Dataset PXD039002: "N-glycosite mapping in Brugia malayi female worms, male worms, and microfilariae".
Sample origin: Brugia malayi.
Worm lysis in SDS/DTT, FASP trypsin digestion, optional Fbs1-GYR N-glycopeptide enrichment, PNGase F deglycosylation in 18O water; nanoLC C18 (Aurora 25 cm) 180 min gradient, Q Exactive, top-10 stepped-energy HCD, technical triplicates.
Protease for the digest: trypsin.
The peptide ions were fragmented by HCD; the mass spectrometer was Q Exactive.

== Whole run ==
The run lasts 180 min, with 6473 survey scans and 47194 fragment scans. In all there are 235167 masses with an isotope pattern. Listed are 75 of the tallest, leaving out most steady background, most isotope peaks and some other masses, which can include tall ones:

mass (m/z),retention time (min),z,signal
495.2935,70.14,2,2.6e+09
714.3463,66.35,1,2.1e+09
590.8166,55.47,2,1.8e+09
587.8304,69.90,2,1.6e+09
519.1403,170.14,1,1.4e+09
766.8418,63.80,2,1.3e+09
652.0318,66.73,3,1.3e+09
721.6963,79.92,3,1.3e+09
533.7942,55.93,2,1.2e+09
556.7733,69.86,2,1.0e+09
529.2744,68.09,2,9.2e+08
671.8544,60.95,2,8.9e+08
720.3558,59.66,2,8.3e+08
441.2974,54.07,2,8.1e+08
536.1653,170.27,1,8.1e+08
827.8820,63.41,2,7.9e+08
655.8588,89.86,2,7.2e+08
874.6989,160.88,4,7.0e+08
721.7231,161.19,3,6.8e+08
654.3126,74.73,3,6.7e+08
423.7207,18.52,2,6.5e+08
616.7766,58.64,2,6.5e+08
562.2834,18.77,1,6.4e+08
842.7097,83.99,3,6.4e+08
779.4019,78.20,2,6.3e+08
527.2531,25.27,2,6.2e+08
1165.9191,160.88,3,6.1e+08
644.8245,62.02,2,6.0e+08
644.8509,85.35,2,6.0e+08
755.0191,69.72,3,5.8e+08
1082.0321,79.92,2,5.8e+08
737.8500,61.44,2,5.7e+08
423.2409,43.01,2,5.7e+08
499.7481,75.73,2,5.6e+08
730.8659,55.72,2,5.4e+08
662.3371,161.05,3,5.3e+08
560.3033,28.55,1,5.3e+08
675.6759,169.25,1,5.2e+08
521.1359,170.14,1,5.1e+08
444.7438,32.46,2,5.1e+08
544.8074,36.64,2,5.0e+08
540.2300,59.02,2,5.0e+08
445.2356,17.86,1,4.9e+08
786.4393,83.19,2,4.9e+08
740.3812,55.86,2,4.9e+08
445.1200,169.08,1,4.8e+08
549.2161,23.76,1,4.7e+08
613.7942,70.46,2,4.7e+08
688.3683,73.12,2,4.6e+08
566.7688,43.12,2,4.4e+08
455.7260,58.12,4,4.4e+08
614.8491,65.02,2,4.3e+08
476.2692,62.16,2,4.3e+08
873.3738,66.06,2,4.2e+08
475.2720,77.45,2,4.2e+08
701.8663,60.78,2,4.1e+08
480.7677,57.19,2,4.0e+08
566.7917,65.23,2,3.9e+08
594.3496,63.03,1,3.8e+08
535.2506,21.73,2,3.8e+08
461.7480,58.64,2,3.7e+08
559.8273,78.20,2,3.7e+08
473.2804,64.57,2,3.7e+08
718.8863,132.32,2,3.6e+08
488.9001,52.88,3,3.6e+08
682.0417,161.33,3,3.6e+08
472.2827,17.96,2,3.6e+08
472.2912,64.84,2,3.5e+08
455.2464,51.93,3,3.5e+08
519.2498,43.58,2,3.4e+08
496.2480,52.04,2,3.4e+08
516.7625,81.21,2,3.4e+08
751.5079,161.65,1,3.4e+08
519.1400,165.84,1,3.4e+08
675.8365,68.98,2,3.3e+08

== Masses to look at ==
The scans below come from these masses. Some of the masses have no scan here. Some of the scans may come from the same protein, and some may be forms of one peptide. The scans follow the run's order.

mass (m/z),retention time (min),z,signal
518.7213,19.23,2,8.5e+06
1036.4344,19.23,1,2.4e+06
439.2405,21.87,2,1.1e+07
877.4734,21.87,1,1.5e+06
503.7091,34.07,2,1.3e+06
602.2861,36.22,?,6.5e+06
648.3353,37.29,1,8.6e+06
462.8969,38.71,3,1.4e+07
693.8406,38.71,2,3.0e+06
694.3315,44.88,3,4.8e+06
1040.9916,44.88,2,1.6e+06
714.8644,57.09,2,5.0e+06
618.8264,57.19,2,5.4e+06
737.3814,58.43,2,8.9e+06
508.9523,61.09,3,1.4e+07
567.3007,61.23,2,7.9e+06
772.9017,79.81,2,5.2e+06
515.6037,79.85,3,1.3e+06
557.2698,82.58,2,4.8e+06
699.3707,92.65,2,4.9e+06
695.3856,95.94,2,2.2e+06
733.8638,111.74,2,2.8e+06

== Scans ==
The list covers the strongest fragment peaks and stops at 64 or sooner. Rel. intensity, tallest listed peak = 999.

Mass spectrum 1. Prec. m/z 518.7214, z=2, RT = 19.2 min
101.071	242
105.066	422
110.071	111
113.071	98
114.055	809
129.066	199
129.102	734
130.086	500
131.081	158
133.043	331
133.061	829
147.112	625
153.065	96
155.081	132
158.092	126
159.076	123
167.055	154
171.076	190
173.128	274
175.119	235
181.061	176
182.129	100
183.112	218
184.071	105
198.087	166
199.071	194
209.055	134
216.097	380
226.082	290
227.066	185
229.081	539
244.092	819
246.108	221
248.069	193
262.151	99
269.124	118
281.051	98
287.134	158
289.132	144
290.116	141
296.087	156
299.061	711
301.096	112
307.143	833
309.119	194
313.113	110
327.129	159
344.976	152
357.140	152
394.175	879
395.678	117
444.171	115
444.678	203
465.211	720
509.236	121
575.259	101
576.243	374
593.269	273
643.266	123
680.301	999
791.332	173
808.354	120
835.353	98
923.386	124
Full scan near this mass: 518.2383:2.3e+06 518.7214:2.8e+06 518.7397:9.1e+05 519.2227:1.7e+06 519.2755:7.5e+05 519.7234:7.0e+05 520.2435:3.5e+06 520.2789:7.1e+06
Best hit: (ac)-ADQSQASC(cam)K (confident)
Protein: Small ubiquitin-related modifier (bma-smo-1, A0A1P6BLT8)
Interpreted peaks: 680.30 y6; 394.18 y3; 307.14 y2; 244.09 int(DQ); 114.06 b1; 129.10 y1-H2O; 465.21 y4; 147.11 y1; 229.08 b2; 130.09 y1-NH3; 216.10 int(QS); 576.24 y5-NH3; 133.04 C(cam) immonium; 593.27 y5; 101.07 Q immonium; 248.07 int(SC(cam)); 791.33 y7-NH3; 198.09 int(QS-H2O); 131.08 int(AS-CO); 287.13 int(SQA); 357.14 b3; 289.13 y2-H2O; 290.12 y2-NH3; 923.39 y8; 159.08 int(AS); 643.27 b6; 808.35 y7; 269.12 int(SQA-H2O); 395.68 y7-H2O++; 444.17 b4; 575.26 y5-H2O

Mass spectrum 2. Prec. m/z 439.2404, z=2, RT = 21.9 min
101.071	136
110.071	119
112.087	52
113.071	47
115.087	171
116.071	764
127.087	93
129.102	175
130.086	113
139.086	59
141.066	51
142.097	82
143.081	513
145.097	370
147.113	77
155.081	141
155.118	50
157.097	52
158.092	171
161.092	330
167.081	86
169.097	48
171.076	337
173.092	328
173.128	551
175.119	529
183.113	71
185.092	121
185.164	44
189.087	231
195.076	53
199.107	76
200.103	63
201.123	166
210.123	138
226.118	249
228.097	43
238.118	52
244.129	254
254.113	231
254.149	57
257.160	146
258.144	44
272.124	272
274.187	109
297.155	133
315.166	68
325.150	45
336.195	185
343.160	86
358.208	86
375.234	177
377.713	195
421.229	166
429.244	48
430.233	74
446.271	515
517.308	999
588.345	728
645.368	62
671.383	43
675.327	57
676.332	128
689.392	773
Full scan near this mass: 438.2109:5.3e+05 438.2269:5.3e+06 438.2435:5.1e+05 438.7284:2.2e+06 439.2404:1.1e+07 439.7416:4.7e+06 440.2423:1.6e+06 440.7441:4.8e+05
Best hit: STTAAATVR (confident)
Protein: BMA-RPL-43 (bma-rpl-43, A0A0J9XW26)
Interpreted peaks: 517.31 y5; 689.39 y7; 588.35 y6; 173.13 int(TV-CO); 175.12 y1; 446.27 y4; 143.08 int(AA); 145.10 int(TA-CO); 171.08 b2-H2O; 161.09 a2; 173.09 int(TA); 272.12 b3-H2O; 244.13 int(TAA); 226.12 int(TAA-H2O); 189.09 b2; 336.20 y7-H2O++; 375.23 y3; 115.09 int(AA-CO); 158.09 y1-NH3; 201.12 int(TV); 257.16 y2-NH3; 155.08 int(TA-H2O); 274.19 y2; 343.16 b4-H2O; 358.21 y3-NH3; 430.23 p-H2O++; 183.11 int(TV-H2O); 315.17 int(TAAA); 112.09 R-NH3 immonium; 429.24 y4-NH3; 671.38 y7-H2O

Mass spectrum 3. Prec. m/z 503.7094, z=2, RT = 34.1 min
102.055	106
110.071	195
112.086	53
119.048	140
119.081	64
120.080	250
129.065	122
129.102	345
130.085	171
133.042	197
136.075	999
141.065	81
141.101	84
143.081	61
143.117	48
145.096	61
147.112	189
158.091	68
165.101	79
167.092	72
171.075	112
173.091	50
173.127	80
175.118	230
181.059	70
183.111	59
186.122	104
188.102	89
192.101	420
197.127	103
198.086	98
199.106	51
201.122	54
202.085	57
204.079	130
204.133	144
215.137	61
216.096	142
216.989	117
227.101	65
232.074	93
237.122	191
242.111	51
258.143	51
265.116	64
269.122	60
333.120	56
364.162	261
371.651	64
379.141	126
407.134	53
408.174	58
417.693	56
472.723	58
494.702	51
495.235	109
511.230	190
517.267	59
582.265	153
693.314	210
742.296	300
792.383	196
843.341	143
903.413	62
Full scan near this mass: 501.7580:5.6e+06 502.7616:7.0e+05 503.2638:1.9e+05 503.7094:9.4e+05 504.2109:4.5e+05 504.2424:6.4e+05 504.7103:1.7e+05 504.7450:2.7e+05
Best hit: YTC(cam)AFC(cam)GK (confident)
Protein: BMA-RPL-43 (bma-rpl-43, A0A0J9XW26)
Interpreted peaks: 136.08 Y immonium; 129.10 y1-H2O; 742.30 y6; 364.16 y3; 120.08 F immonium; 133.04 C(cam) immonium; 237.12 a2; 511.23 y4; 147.11 y1; 130.09 y1-NH3; 582.27 y5; 204.13 y2; 843.34 y7; 379.14 int(C(cam)AF); 186.12 y2-H2O; 265.12 b2; 371.65 y6++; 333.12 int(TC(cam)A); 407.13 b3-H2O; 494.70 p-H2O++

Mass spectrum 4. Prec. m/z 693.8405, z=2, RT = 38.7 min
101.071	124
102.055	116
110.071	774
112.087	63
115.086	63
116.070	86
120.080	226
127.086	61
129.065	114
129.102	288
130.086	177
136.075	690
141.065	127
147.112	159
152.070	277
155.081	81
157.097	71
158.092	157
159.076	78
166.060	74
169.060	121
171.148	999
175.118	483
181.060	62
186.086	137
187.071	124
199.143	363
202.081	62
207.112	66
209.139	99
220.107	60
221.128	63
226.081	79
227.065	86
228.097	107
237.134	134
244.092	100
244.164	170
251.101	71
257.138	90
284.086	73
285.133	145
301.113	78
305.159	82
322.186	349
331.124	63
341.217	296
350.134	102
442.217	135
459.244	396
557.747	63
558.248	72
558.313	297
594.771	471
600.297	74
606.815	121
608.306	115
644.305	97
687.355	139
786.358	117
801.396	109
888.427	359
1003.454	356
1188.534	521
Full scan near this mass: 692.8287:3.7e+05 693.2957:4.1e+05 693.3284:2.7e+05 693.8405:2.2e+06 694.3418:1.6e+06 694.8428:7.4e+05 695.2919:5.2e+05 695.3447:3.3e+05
Best hit: VVGQDSNEVHFR (confident)
Protein: Small ubiquitin-related modifier (bma-smo-1, A0A1P6BLT8)
Interpreted peaks: 171.15 a2; 110.07 H immonium; 1188.53 y10; 175.12 y1; 594.77 y10++; 459.24 y3; 199.14 b2; 888.43 y7; 1003.45 y8; 322.19 y2; 558.31 y4; 129.10 int(VG-CO); 120.08 F immonium; 158.09 y1-NH3; 285.13 int(HF); 687.36 y5; 186.09 int(GQ); 442.22 y3-NH3; 237.13 int(VH); 101.07 Q immonium; 102.06 E immonium; 801.40 y6; 244.09 int(QD); 209.14 int(VH-CO); 644.31 y11++; 257.14 int(HF-CO); 305.16 y2-NH3; 301.11 int(GQD); 558.25 y9-NH3++ isotope; 157.10 int(VG); 112.09 R-NH3 immonium; 557.75 y9-NH3++; 331.12 int(QDS); 202.08 int(SN)

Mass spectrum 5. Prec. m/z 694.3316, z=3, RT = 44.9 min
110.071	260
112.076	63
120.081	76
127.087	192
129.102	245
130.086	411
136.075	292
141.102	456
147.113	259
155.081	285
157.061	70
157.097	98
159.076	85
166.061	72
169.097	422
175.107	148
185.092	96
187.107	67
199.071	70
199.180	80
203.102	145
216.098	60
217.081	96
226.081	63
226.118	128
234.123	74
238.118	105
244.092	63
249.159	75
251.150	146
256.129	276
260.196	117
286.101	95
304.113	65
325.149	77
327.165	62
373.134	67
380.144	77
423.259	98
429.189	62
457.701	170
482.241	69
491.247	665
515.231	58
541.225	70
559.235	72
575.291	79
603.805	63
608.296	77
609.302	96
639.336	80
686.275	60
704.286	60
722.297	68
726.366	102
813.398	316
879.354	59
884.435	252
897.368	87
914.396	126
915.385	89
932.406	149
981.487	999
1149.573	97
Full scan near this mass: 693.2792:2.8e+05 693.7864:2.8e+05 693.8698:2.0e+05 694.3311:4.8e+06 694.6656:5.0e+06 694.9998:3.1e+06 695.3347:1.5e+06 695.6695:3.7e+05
Best hit: TTGNNNTATGPAPASSSEYIK (confident)
Protein: Small ubiquitin-related modifier (bma-smo-1, A0A1P6BLT8)
Interpreted peaks: 981.49 y9; 491.25 y9++; 141.10 int(PA-CO); 169.10 int(PA); 130.09 y1-NH3; 813.40 y7; 136.08 Y immonium; 155.08 int(GP); 256.13 int(TGP); 147.11 y1; 884.44 y8; 129.10 y1-H2O; 127.09 int(GP-CO); 932.41 b10; 175.11 a2; 203.10 b2; 226.12 int(GPA); 914.40 b10-H2O; 260.20 y2; 238.12 int(TGP-H2O); 726.37 y6; 423.26 y3; 1149.57 y11; 217.08 int(SE); 185.09 b2-H2O; 286.10 int(SSE-H2O); 915.39 b10-NH3; 159.08 int(TG); 639.34 y5; 575.29 y11++; 380.14 int(SEY); 559.24 int(PASSSE); 199.07 int(SE-H2O); 482.24 y9-H2O++; 304.11 int(SSE); 603.81 y12++; 327.17 int(ATGP); 686.28 b7-NH3; 216.10 int(NT)

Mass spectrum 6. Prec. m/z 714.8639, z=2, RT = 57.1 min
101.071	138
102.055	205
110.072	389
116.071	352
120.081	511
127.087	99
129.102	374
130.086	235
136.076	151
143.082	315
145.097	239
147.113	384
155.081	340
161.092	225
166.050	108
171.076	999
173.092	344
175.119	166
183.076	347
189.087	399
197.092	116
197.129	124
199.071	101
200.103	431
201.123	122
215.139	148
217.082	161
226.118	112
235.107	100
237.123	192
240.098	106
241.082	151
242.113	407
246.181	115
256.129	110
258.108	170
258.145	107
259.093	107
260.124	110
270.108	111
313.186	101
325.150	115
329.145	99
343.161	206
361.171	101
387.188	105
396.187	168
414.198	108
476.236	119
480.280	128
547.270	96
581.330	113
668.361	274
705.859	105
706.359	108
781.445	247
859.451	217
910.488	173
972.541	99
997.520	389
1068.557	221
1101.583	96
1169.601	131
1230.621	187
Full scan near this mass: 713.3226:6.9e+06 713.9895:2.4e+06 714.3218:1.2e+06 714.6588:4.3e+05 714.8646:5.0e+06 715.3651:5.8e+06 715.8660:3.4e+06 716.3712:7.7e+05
Best hit: STATASEISTSFVK (confident)
Protein: Very long-chain specific acyl-CoA dehydrogenase, mitochondrial (Bma-acdh-12, A0A4E9FBV0)
Interpreted peaks: 171.08 b2-H2O; 120.08 F immonium; 242.11 b3-H2O; 189.09 b2; 997.52 y9; 147.11 y1; 129.10 y1-H2O; 173.09 int(TA); 155.08 int(TA-H2O); 668.36 y6; 781.45 y7; 145.10 int(TA-CO); 130.09 y1-NH3; 161.09 a2; 1068.56 y10; 343.16 b4-H2O; 102.06 E immonium; 910.49 y8; 217.08 int(SE); 1169.60 y11; 480.28 y4; 201.12 int(IS); 246.18 y2; 581.33 y5; 260.12 b3; 414.20 b5-H2O; 706.36 p-H2O++ isotope; 705.86 p-H2O++; 361.17 b4; 199.07 int(SE-H2O); 235.11 int(SF)

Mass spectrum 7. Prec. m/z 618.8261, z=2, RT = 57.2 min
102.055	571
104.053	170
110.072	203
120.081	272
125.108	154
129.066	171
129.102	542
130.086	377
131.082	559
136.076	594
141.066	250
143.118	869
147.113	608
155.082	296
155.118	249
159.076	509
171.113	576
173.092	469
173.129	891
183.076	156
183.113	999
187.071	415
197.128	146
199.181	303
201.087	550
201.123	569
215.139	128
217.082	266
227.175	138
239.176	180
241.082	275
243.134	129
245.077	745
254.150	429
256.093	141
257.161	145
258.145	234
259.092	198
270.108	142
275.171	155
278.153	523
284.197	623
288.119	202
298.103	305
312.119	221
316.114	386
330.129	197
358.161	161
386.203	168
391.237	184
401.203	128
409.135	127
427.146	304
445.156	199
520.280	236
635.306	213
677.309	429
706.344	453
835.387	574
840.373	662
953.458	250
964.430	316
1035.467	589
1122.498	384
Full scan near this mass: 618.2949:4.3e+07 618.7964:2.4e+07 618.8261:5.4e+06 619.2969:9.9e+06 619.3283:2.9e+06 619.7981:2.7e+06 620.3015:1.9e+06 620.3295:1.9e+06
Best hit: GILLYGTDEQK (confident)
Protein: Very long-chain specific acyl-CoA dehydrogenase, mitochondrial (Bma-acdh-12, A0A4E9FBV0)
Interpreted peaks: 143.12 a2; 840.37 y7; 284.20 b3; 147.11 y1; 136.08 Y immonium; 171.11 b2; 102.06 E immonium; 129.10 y1-H2O; 677.31 y6; 130.09 y1-NH3; 953.46 y8; 258.15 y2-NH3; 386.20 y3-H2O; 275.17 y2; 257.16 y2-H2O
Probably mixed in: LSAEEADEIMK [z=2] - 201.12 b2; 278.15 y2; 391.24 y3; 401.20 b4; 520.28 y4; 635.31 y5; 706.34 y6; 835.39 y7; 964.43 y8; 1035.47 y9; 1122.50 y10

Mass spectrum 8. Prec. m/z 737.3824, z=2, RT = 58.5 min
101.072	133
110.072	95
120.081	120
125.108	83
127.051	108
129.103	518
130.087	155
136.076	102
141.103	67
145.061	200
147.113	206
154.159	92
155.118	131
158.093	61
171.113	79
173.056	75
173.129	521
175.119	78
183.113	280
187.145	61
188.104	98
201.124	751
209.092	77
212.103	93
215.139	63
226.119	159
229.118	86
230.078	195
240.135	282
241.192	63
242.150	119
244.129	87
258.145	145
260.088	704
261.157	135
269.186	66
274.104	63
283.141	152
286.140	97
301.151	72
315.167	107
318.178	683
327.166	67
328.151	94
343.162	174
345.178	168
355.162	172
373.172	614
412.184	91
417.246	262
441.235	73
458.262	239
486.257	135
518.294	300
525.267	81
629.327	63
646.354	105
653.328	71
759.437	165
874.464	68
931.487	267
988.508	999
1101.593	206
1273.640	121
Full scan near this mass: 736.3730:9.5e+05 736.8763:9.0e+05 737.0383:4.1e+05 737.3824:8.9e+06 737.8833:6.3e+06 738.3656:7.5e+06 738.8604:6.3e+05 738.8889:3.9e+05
Best hit: LSGDIGGDLQTVGNK (confident)
Protein: CAP protein (Bm1_01905, A8NGC6)
Interpreted peaks: 988.51 y10; 201.12 b2; 260.09 int(SGD); 318.18 y3; 373.17 b4; 173.13 a2; 129.10 y1-H2O; 518.29 y5; 240.14 b3-H2O; 183.11 b2-H2O; 931.49 y9; 417.25 y4; 458.26 a5; 147.11 y1; 1101.59 y11; 145.06 int(SG); 230.08 int(GGD); 343.16 int(GDIG); 355.16 b4-H2O; 345.18 a4; 759.44 y7; 130.09 y1-NH3; 258.15 b3; 261.16 y2; 486.26 b5; 101.07 Q immonium; 1273.64 y13; 242.15 int(LQ); 127.05 int(SG-H2O); 646.35 y6; 286.14 int(GDI); 244.13 y2-NH3; 229.12 int(DI); 525.27 b6-H2O; 171.11 int(IG); 173.06 int(GD); 301.15 y3-NH3; 874.46 y8; 629.33 y6-NH3

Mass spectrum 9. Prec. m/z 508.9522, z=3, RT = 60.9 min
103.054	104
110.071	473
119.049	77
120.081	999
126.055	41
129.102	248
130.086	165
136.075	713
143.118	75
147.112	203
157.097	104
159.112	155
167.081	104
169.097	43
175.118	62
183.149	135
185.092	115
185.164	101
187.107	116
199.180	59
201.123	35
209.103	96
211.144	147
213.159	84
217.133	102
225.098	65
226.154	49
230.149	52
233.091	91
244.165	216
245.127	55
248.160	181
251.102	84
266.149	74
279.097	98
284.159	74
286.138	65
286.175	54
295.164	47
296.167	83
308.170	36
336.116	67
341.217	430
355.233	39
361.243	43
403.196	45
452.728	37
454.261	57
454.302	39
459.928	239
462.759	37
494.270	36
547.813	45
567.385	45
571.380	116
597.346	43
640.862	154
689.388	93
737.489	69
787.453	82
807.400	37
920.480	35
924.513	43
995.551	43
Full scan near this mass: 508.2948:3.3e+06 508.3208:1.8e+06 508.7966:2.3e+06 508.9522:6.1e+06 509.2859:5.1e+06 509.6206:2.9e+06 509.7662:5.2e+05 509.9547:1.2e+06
Best hit: FPSVVAHSEPLITK (confident)
Protein: Ribosomal protein (bma-rpl-1, A0A0J9Y0D6)
Interpreted peaks: 120.08 F immonium; 110.07 H immonium; 129.10 y1-H2O; 459.93 y13+++; 147.11 y1; 248.16 y2; 130.09 y1-NH3; 640.86 y12++; 571.38 y5; 217.13 a2; 689.39 y13++; 787.45 y7; 284.16 int(PSV); 266.15 int(PSV-H2O); 454.26 int(PSVVA); 245.13 b2; 286.18 int(SVV); 230.15 y2-H2O; 547.81 y10++; 995.55 y9; 924.51 y8; 361.24 y3; 597.35 y11++; 462.76 y8++; 308.17 int(VAH)

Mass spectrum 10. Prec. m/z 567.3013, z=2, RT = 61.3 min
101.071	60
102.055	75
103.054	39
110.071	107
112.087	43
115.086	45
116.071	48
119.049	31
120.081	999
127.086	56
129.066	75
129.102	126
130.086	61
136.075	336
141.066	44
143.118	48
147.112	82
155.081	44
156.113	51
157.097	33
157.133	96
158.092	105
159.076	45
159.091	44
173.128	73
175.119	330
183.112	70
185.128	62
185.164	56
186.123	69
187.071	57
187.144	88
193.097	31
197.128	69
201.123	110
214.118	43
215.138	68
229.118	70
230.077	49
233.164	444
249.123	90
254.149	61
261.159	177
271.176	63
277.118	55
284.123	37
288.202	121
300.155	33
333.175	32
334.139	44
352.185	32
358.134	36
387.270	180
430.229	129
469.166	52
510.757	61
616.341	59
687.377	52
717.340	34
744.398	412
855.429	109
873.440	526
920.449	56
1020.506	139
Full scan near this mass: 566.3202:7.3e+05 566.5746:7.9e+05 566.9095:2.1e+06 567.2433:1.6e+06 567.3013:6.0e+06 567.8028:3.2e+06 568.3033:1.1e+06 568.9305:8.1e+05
Best hit: IFEGANDVLR (confident)
Protein: Very long-chain specific acyl-CoA dehydrogenase, mitochondrial (Bma-acdh-12, A0A4E9FBV0)
Interpreted peaks: 120.08 F immonium; 873.44 y8; 233.16 a2; 744.40 y7; 175.12 y1; 387.27 y3; 261.16 b2; 1020.51 y9; 288.20 y2; 855.43 y8-H2O; 158.09 y1-NH3; 249.12 int(FE-CO); 102.06 E immonium; 129.07 int(GA); 271.18 y2-NH3; 510.76 y9++; 101.07 int(GA-CO); 616.34 y5; 187.07 int(EG); 277.12 int(FE); 687.38 y6; 230.08 int(ND); 159.08 int(EG-CO); 334.14 int(FEG); 112.09 R-NH3 immonium; 358.13 int(GAND)

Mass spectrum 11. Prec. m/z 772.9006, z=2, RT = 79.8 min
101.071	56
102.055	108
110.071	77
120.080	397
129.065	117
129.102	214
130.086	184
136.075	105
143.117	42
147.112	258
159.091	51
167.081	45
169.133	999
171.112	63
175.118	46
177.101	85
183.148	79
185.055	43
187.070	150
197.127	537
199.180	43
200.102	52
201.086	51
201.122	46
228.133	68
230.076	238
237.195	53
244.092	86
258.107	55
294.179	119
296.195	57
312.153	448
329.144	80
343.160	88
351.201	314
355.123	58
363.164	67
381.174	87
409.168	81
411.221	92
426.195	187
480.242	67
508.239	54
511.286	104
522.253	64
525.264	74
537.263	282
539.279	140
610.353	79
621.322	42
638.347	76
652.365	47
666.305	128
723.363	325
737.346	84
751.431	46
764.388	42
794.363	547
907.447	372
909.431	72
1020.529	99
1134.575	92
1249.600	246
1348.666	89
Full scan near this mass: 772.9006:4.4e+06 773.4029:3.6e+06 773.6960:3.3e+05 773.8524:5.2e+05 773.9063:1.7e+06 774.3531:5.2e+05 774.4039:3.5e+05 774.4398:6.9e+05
Best hit: VPVDNLLGAEGEGFK (confident)
Protein: Very long-chain specific acyl-CoA dehydrogenase, mitochondrial (Bma-acdh-12, A0A4E9FBV0)
Interpreted peaks: 169.13 a2; 794.36 y8; 197.13 b2; 312.15 int(PVD); 120.08 F immonium; 907.45 y9; 723.36 y14++; 351.20 y3; 537.26 y5; 147.11 y1; 1249.60 y12; 230.08 int(DN); 129.10 y1-H2O; 426.20 int(PVDN); 130.09 y1-NH3; 187.07 int(EG); 539.28 int(PVDNL); 666.31 y6; 294.18 y2; 129.07 int(GA); 102.06 E immonium; 1020.53 y10; 1134.58 y11; 411.22 b4; 1348.67 y13; 343.16 int(DNL); 244.09 int(GEG); 737.35 y7; 329.14 int(VDN); 610.35 a6; 638.35 b6; 525.26 b5; 228.13 int(NL); 480.24 y4; 171.11 int(LG); 296.20 b3; 101.07 int(GA-CO); 258.11 int(GAE); 508.24 b5-NH3; 201.09 int(AE); 652.37 int(PVDNLL); 751.43 b7; 621.32 b6-NH3; 764.39 p-NH3++; 143.12 int(LG-CO)

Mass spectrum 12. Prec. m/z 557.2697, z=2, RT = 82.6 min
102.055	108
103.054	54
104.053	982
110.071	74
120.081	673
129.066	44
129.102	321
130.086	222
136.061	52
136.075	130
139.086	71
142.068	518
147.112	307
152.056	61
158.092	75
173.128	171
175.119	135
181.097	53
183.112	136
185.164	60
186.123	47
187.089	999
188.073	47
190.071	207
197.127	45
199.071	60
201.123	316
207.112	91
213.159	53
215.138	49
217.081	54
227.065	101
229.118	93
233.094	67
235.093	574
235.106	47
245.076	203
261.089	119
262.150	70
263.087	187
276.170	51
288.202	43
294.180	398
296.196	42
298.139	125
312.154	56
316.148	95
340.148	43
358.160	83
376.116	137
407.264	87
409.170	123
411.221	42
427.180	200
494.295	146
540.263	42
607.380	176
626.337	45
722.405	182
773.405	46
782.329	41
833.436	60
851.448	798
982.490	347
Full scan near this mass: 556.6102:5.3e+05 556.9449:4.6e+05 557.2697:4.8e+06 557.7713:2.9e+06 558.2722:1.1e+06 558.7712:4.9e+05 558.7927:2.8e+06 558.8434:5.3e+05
Best hit: MMEDLSIFK (confident)
Protein: CAP protein (Bm1_01905, A8NGC6)
Interpreted peaks: 104.05 M immonium; 851.45 y7; 120.08 F immonium; 235.09 a2; 294.18 y2; 982.49 y8; 129.10 y1-H2O; 201.12 int(LS); 147.11 y1; 130.09 y1-NH3; 245.08 b2-H2O; 263.09 b2; 722.41 y6; 607.38 y5; 173.13 int(LS-CO); 494.30 y4; 376.12 int(MED); 183.11 int(LS-H2O); 298.14 int(DLS-H2O); 261.09 int(ME); 102.06 E immonium; 316.15 int(DLS); 229.12 int(DL); 407.26 y3; 358.16 int(EDL); 233.09 int(ME-CO); 833.44 y7-H2O; 276.17 y2-H2O; 340.15 int(EDL-H2O)

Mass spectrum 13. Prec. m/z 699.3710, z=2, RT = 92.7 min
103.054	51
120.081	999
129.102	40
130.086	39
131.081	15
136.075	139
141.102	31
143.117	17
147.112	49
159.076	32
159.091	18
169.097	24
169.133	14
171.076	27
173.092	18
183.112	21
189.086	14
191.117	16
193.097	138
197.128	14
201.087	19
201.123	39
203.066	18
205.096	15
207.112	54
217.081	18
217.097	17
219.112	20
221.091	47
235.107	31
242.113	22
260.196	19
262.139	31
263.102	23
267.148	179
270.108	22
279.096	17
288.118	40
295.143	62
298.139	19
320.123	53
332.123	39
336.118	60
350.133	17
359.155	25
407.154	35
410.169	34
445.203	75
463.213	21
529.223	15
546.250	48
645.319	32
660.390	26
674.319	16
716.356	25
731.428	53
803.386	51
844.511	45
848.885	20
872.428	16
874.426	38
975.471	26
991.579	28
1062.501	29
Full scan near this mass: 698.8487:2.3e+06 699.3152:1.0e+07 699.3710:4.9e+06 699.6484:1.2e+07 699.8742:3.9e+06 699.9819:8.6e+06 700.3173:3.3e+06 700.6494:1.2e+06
Best hit: GYDAFLASEALIK (confident)
Protein: Ribosomal protein (bma-rpl-1, A0A0J9Y0D6)
Interpreted peaks: 120.08 F immonium; 136.08 Y immonium; 193.10 a2; 336.12 b3; 731.43 y7; 147.11 y1; 221.09 b2; 844.51 y8; 288.12 int(ASE); 129.10 y1-H2O; 130.09 y1-NH3; 407.15 b4; 159.08 int(AS); 991.58 y9; 660.39 y6; 359.16 int(ASEA); 270.11 int(ASE-H2O); 219.11 int(AF); 260.20 y2; 201.09 int(EA); 217.08 int(SE); 173.09 int(EA-CO); 279.10 int(YD); 350.13 int(YDA); 191.12 int(AF-CO); 131.08 int(AS-CO); 189.09 int(SE-CO)

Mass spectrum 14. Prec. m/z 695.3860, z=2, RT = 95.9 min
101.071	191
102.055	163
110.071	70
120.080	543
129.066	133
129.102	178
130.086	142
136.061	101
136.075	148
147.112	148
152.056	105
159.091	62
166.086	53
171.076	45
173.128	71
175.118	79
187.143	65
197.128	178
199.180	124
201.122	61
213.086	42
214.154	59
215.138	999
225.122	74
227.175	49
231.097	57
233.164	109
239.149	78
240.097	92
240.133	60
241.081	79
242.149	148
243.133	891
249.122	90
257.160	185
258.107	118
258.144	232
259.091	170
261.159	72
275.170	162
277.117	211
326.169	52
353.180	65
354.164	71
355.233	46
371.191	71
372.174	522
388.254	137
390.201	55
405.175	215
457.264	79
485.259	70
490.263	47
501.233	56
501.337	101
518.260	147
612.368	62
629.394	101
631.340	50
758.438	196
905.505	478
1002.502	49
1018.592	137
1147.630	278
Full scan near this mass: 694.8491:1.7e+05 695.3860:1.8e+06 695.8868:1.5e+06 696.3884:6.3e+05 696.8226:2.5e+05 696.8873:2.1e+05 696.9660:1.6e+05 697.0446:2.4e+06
Best hit: LEEIFEQLIQK (confident)
Protein: BMA-NPP-6, isoform b (bma-npp-6, A0A0J9XTW7)
Interpreted peaks: 215.14 a2; 243.13 b2; 120.08 F immonium; 372.17 b3; 905.51 y7; 1147.63 y9; 258.14 y2-NH3; 405.18 int(FEQ); 277.12 int(FE); 758.44 y6; 101.07 Q immonium; 257.16 y2-H2O; 129.10 y1-H2O; 259.09 int(EE); 102.06 E immonium; 275.17 y2; 147.11 y1; 242.15 int(QL); 518.26 int(IFEQ); 130.09 y1-NH3; 388.25 y3; 1018.59 y8; 199.18 int(LI-CO); 258.11 int(EQ); 233.16 int(IF-CO); 501.34 y4; 629.39 y5; 240.10 int(EQ-H2O); 249.12 int(FE-CO); 457.26 a4; 241.08 int(EE-H2O); 225.12 b2-H2O; 261.16 int(IF); 371.19 int(EQL); 354.16 b3-H2O; 485.26 b4; 353.18 int(EQL-H2O); 612.37 y5-NH3; 214.15 int(QL-CO); 231.10 int(EE-CO); 390.20 int(EIF); 227.18 int(LI); 1002.50 b8; 355.23 int(QLI)

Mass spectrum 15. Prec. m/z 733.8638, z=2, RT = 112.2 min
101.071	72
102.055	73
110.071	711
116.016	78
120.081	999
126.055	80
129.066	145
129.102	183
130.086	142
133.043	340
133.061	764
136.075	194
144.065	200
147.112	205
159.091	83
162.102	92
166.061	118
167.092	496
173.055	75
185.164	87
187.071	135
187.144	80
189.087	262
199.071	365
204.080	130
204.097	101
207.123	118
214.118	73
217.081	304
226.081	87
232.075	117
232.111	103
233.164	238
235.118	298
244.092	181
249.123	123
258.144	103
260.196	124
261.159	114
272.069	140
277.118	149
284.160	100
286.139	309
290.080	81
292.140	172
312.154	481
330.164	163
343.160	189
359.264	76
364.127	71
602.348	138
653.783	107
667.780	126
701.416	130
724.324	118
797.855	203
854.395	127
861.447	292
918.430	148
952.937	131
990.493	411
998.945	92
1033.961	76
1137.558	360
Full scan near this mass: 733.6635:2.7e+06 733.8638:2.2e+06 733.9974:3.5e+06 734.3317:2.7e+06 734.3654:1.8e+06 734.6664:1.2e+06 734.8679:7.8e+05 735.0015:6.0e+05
Best hit: DTLFEC(cam)VNEVLK (confident)
Protein: Ribosomal protein (bma-rpl-1, A0A0J9Y0D6)
Interpreted peaks: 120.08 F immonium; 312.15 b3-H2O; 990.49 y8; 199.07 b2-H2O; 1137.56 y9; 133.04 C(cam) immonium; 217.08 b2; 861.45 y7; 189.09 a2; 147.11 y1; 343.16 int(VNE); 129.10 y1-H2O; 330.16 b3; 130.09 y1-NH3; 602.35 y5; 701.42 y6; 260.20 y2; 359.26 y3; 102.06 E immonium

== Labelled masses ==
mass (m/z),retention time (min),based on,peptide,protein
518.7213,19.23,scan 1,(ac)-ADQSQASC(cam)K,bma-smo-1
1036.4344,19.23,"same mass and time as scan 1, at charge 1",(ac)-ADQSQASC(cam)K,bma-smo-1
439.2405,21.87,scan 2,STTAAATVR,bma-rpl-43
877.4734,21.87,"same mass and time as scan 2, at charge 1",STTAAATVR,bma-rpl-43
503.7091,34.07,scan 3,YTC(cam)AFC(cam)GK,bma-rpl-43
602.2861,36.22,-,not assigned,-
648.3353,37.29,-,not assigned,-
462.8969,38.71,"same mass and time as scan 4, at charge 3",VVGQDSNEVHFR,bma-smo-1
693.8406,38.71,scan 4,VVGQDSNEVHFR,bma-smo-1
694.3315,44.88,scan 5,TTGNNNTATGPAPASSSEYIK,bma-smo-1
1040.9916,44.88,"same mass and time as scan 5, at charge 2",TTGNNNTATGPAPASSSEYIK,bma-smo-1
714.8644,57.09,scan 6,STATASEISTSFVK,Bma-acdh-12
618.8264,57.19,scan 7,GILLYGTDEQK,Bma-acdh-12
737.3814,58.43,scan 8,LSGDIGGDLQTVGNK,CAP protein (A8NGC6)
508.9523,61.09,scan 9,FPSVVAHSEPLITK,bma-rpl-1
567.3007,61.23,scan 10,IFEGANDVLR,Bma-acdh-12
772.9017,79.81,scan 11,VPVDNLLGAEGEGFK,Bma-acdh-12
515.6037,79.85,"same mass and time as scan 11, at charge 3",VPVDNLLGAEGEGFK,Bma-acdh-12
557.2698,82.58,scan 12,MMEDLSIFK,CAP protein (A8NGC6)
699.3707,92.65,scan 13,GYDAFLASEALIK,bma-rpl-1
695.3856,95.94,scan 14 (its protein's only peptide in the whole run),LEEIFEQLIQK,bma-npp-6 (rests on one peptide)
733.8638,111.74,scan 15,DTLFEC(cam)VNEVLK,bma-rpl-1

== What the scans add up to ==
- Scans 1, 4 and 5: 3 peptides of Small ubiquitin-related modifier (bma-smo-1, A0A1P6BLT8). These scans cover residues 2-31 and 34-45 of its 109 residues.
- Scans 2 and 3: 2 peptides of BMA-RPL-43 (bma-rpl-43, A0A0J9XW26). These scans cover residues 52-59 and 87-95 of its 106 residues.
- Scans 6, 7, 10 and 11: 4 peptides of Very long-chain specific acyl-CoA dehydrogenase, mitochondrial (Bma-acdh-12, A0A4E9FBV0). These scans cover residues 36-49, 162-172, 290-304 and 433-442 of its 611 residues.
- Scans 8 and 12: 2 peptides of CAP protein (Bm1_01905, A8NGC6). These scans cover residues 665-679 and 715-723 of its 1081 residues.
- Scans 9, 13 and 15: 3 peptides of Ribosomal protein (bma-rpl-1, A0A0J9Y0D6). These scans cover residues 7-18, 105-117 and 133-146 of its 216 residues.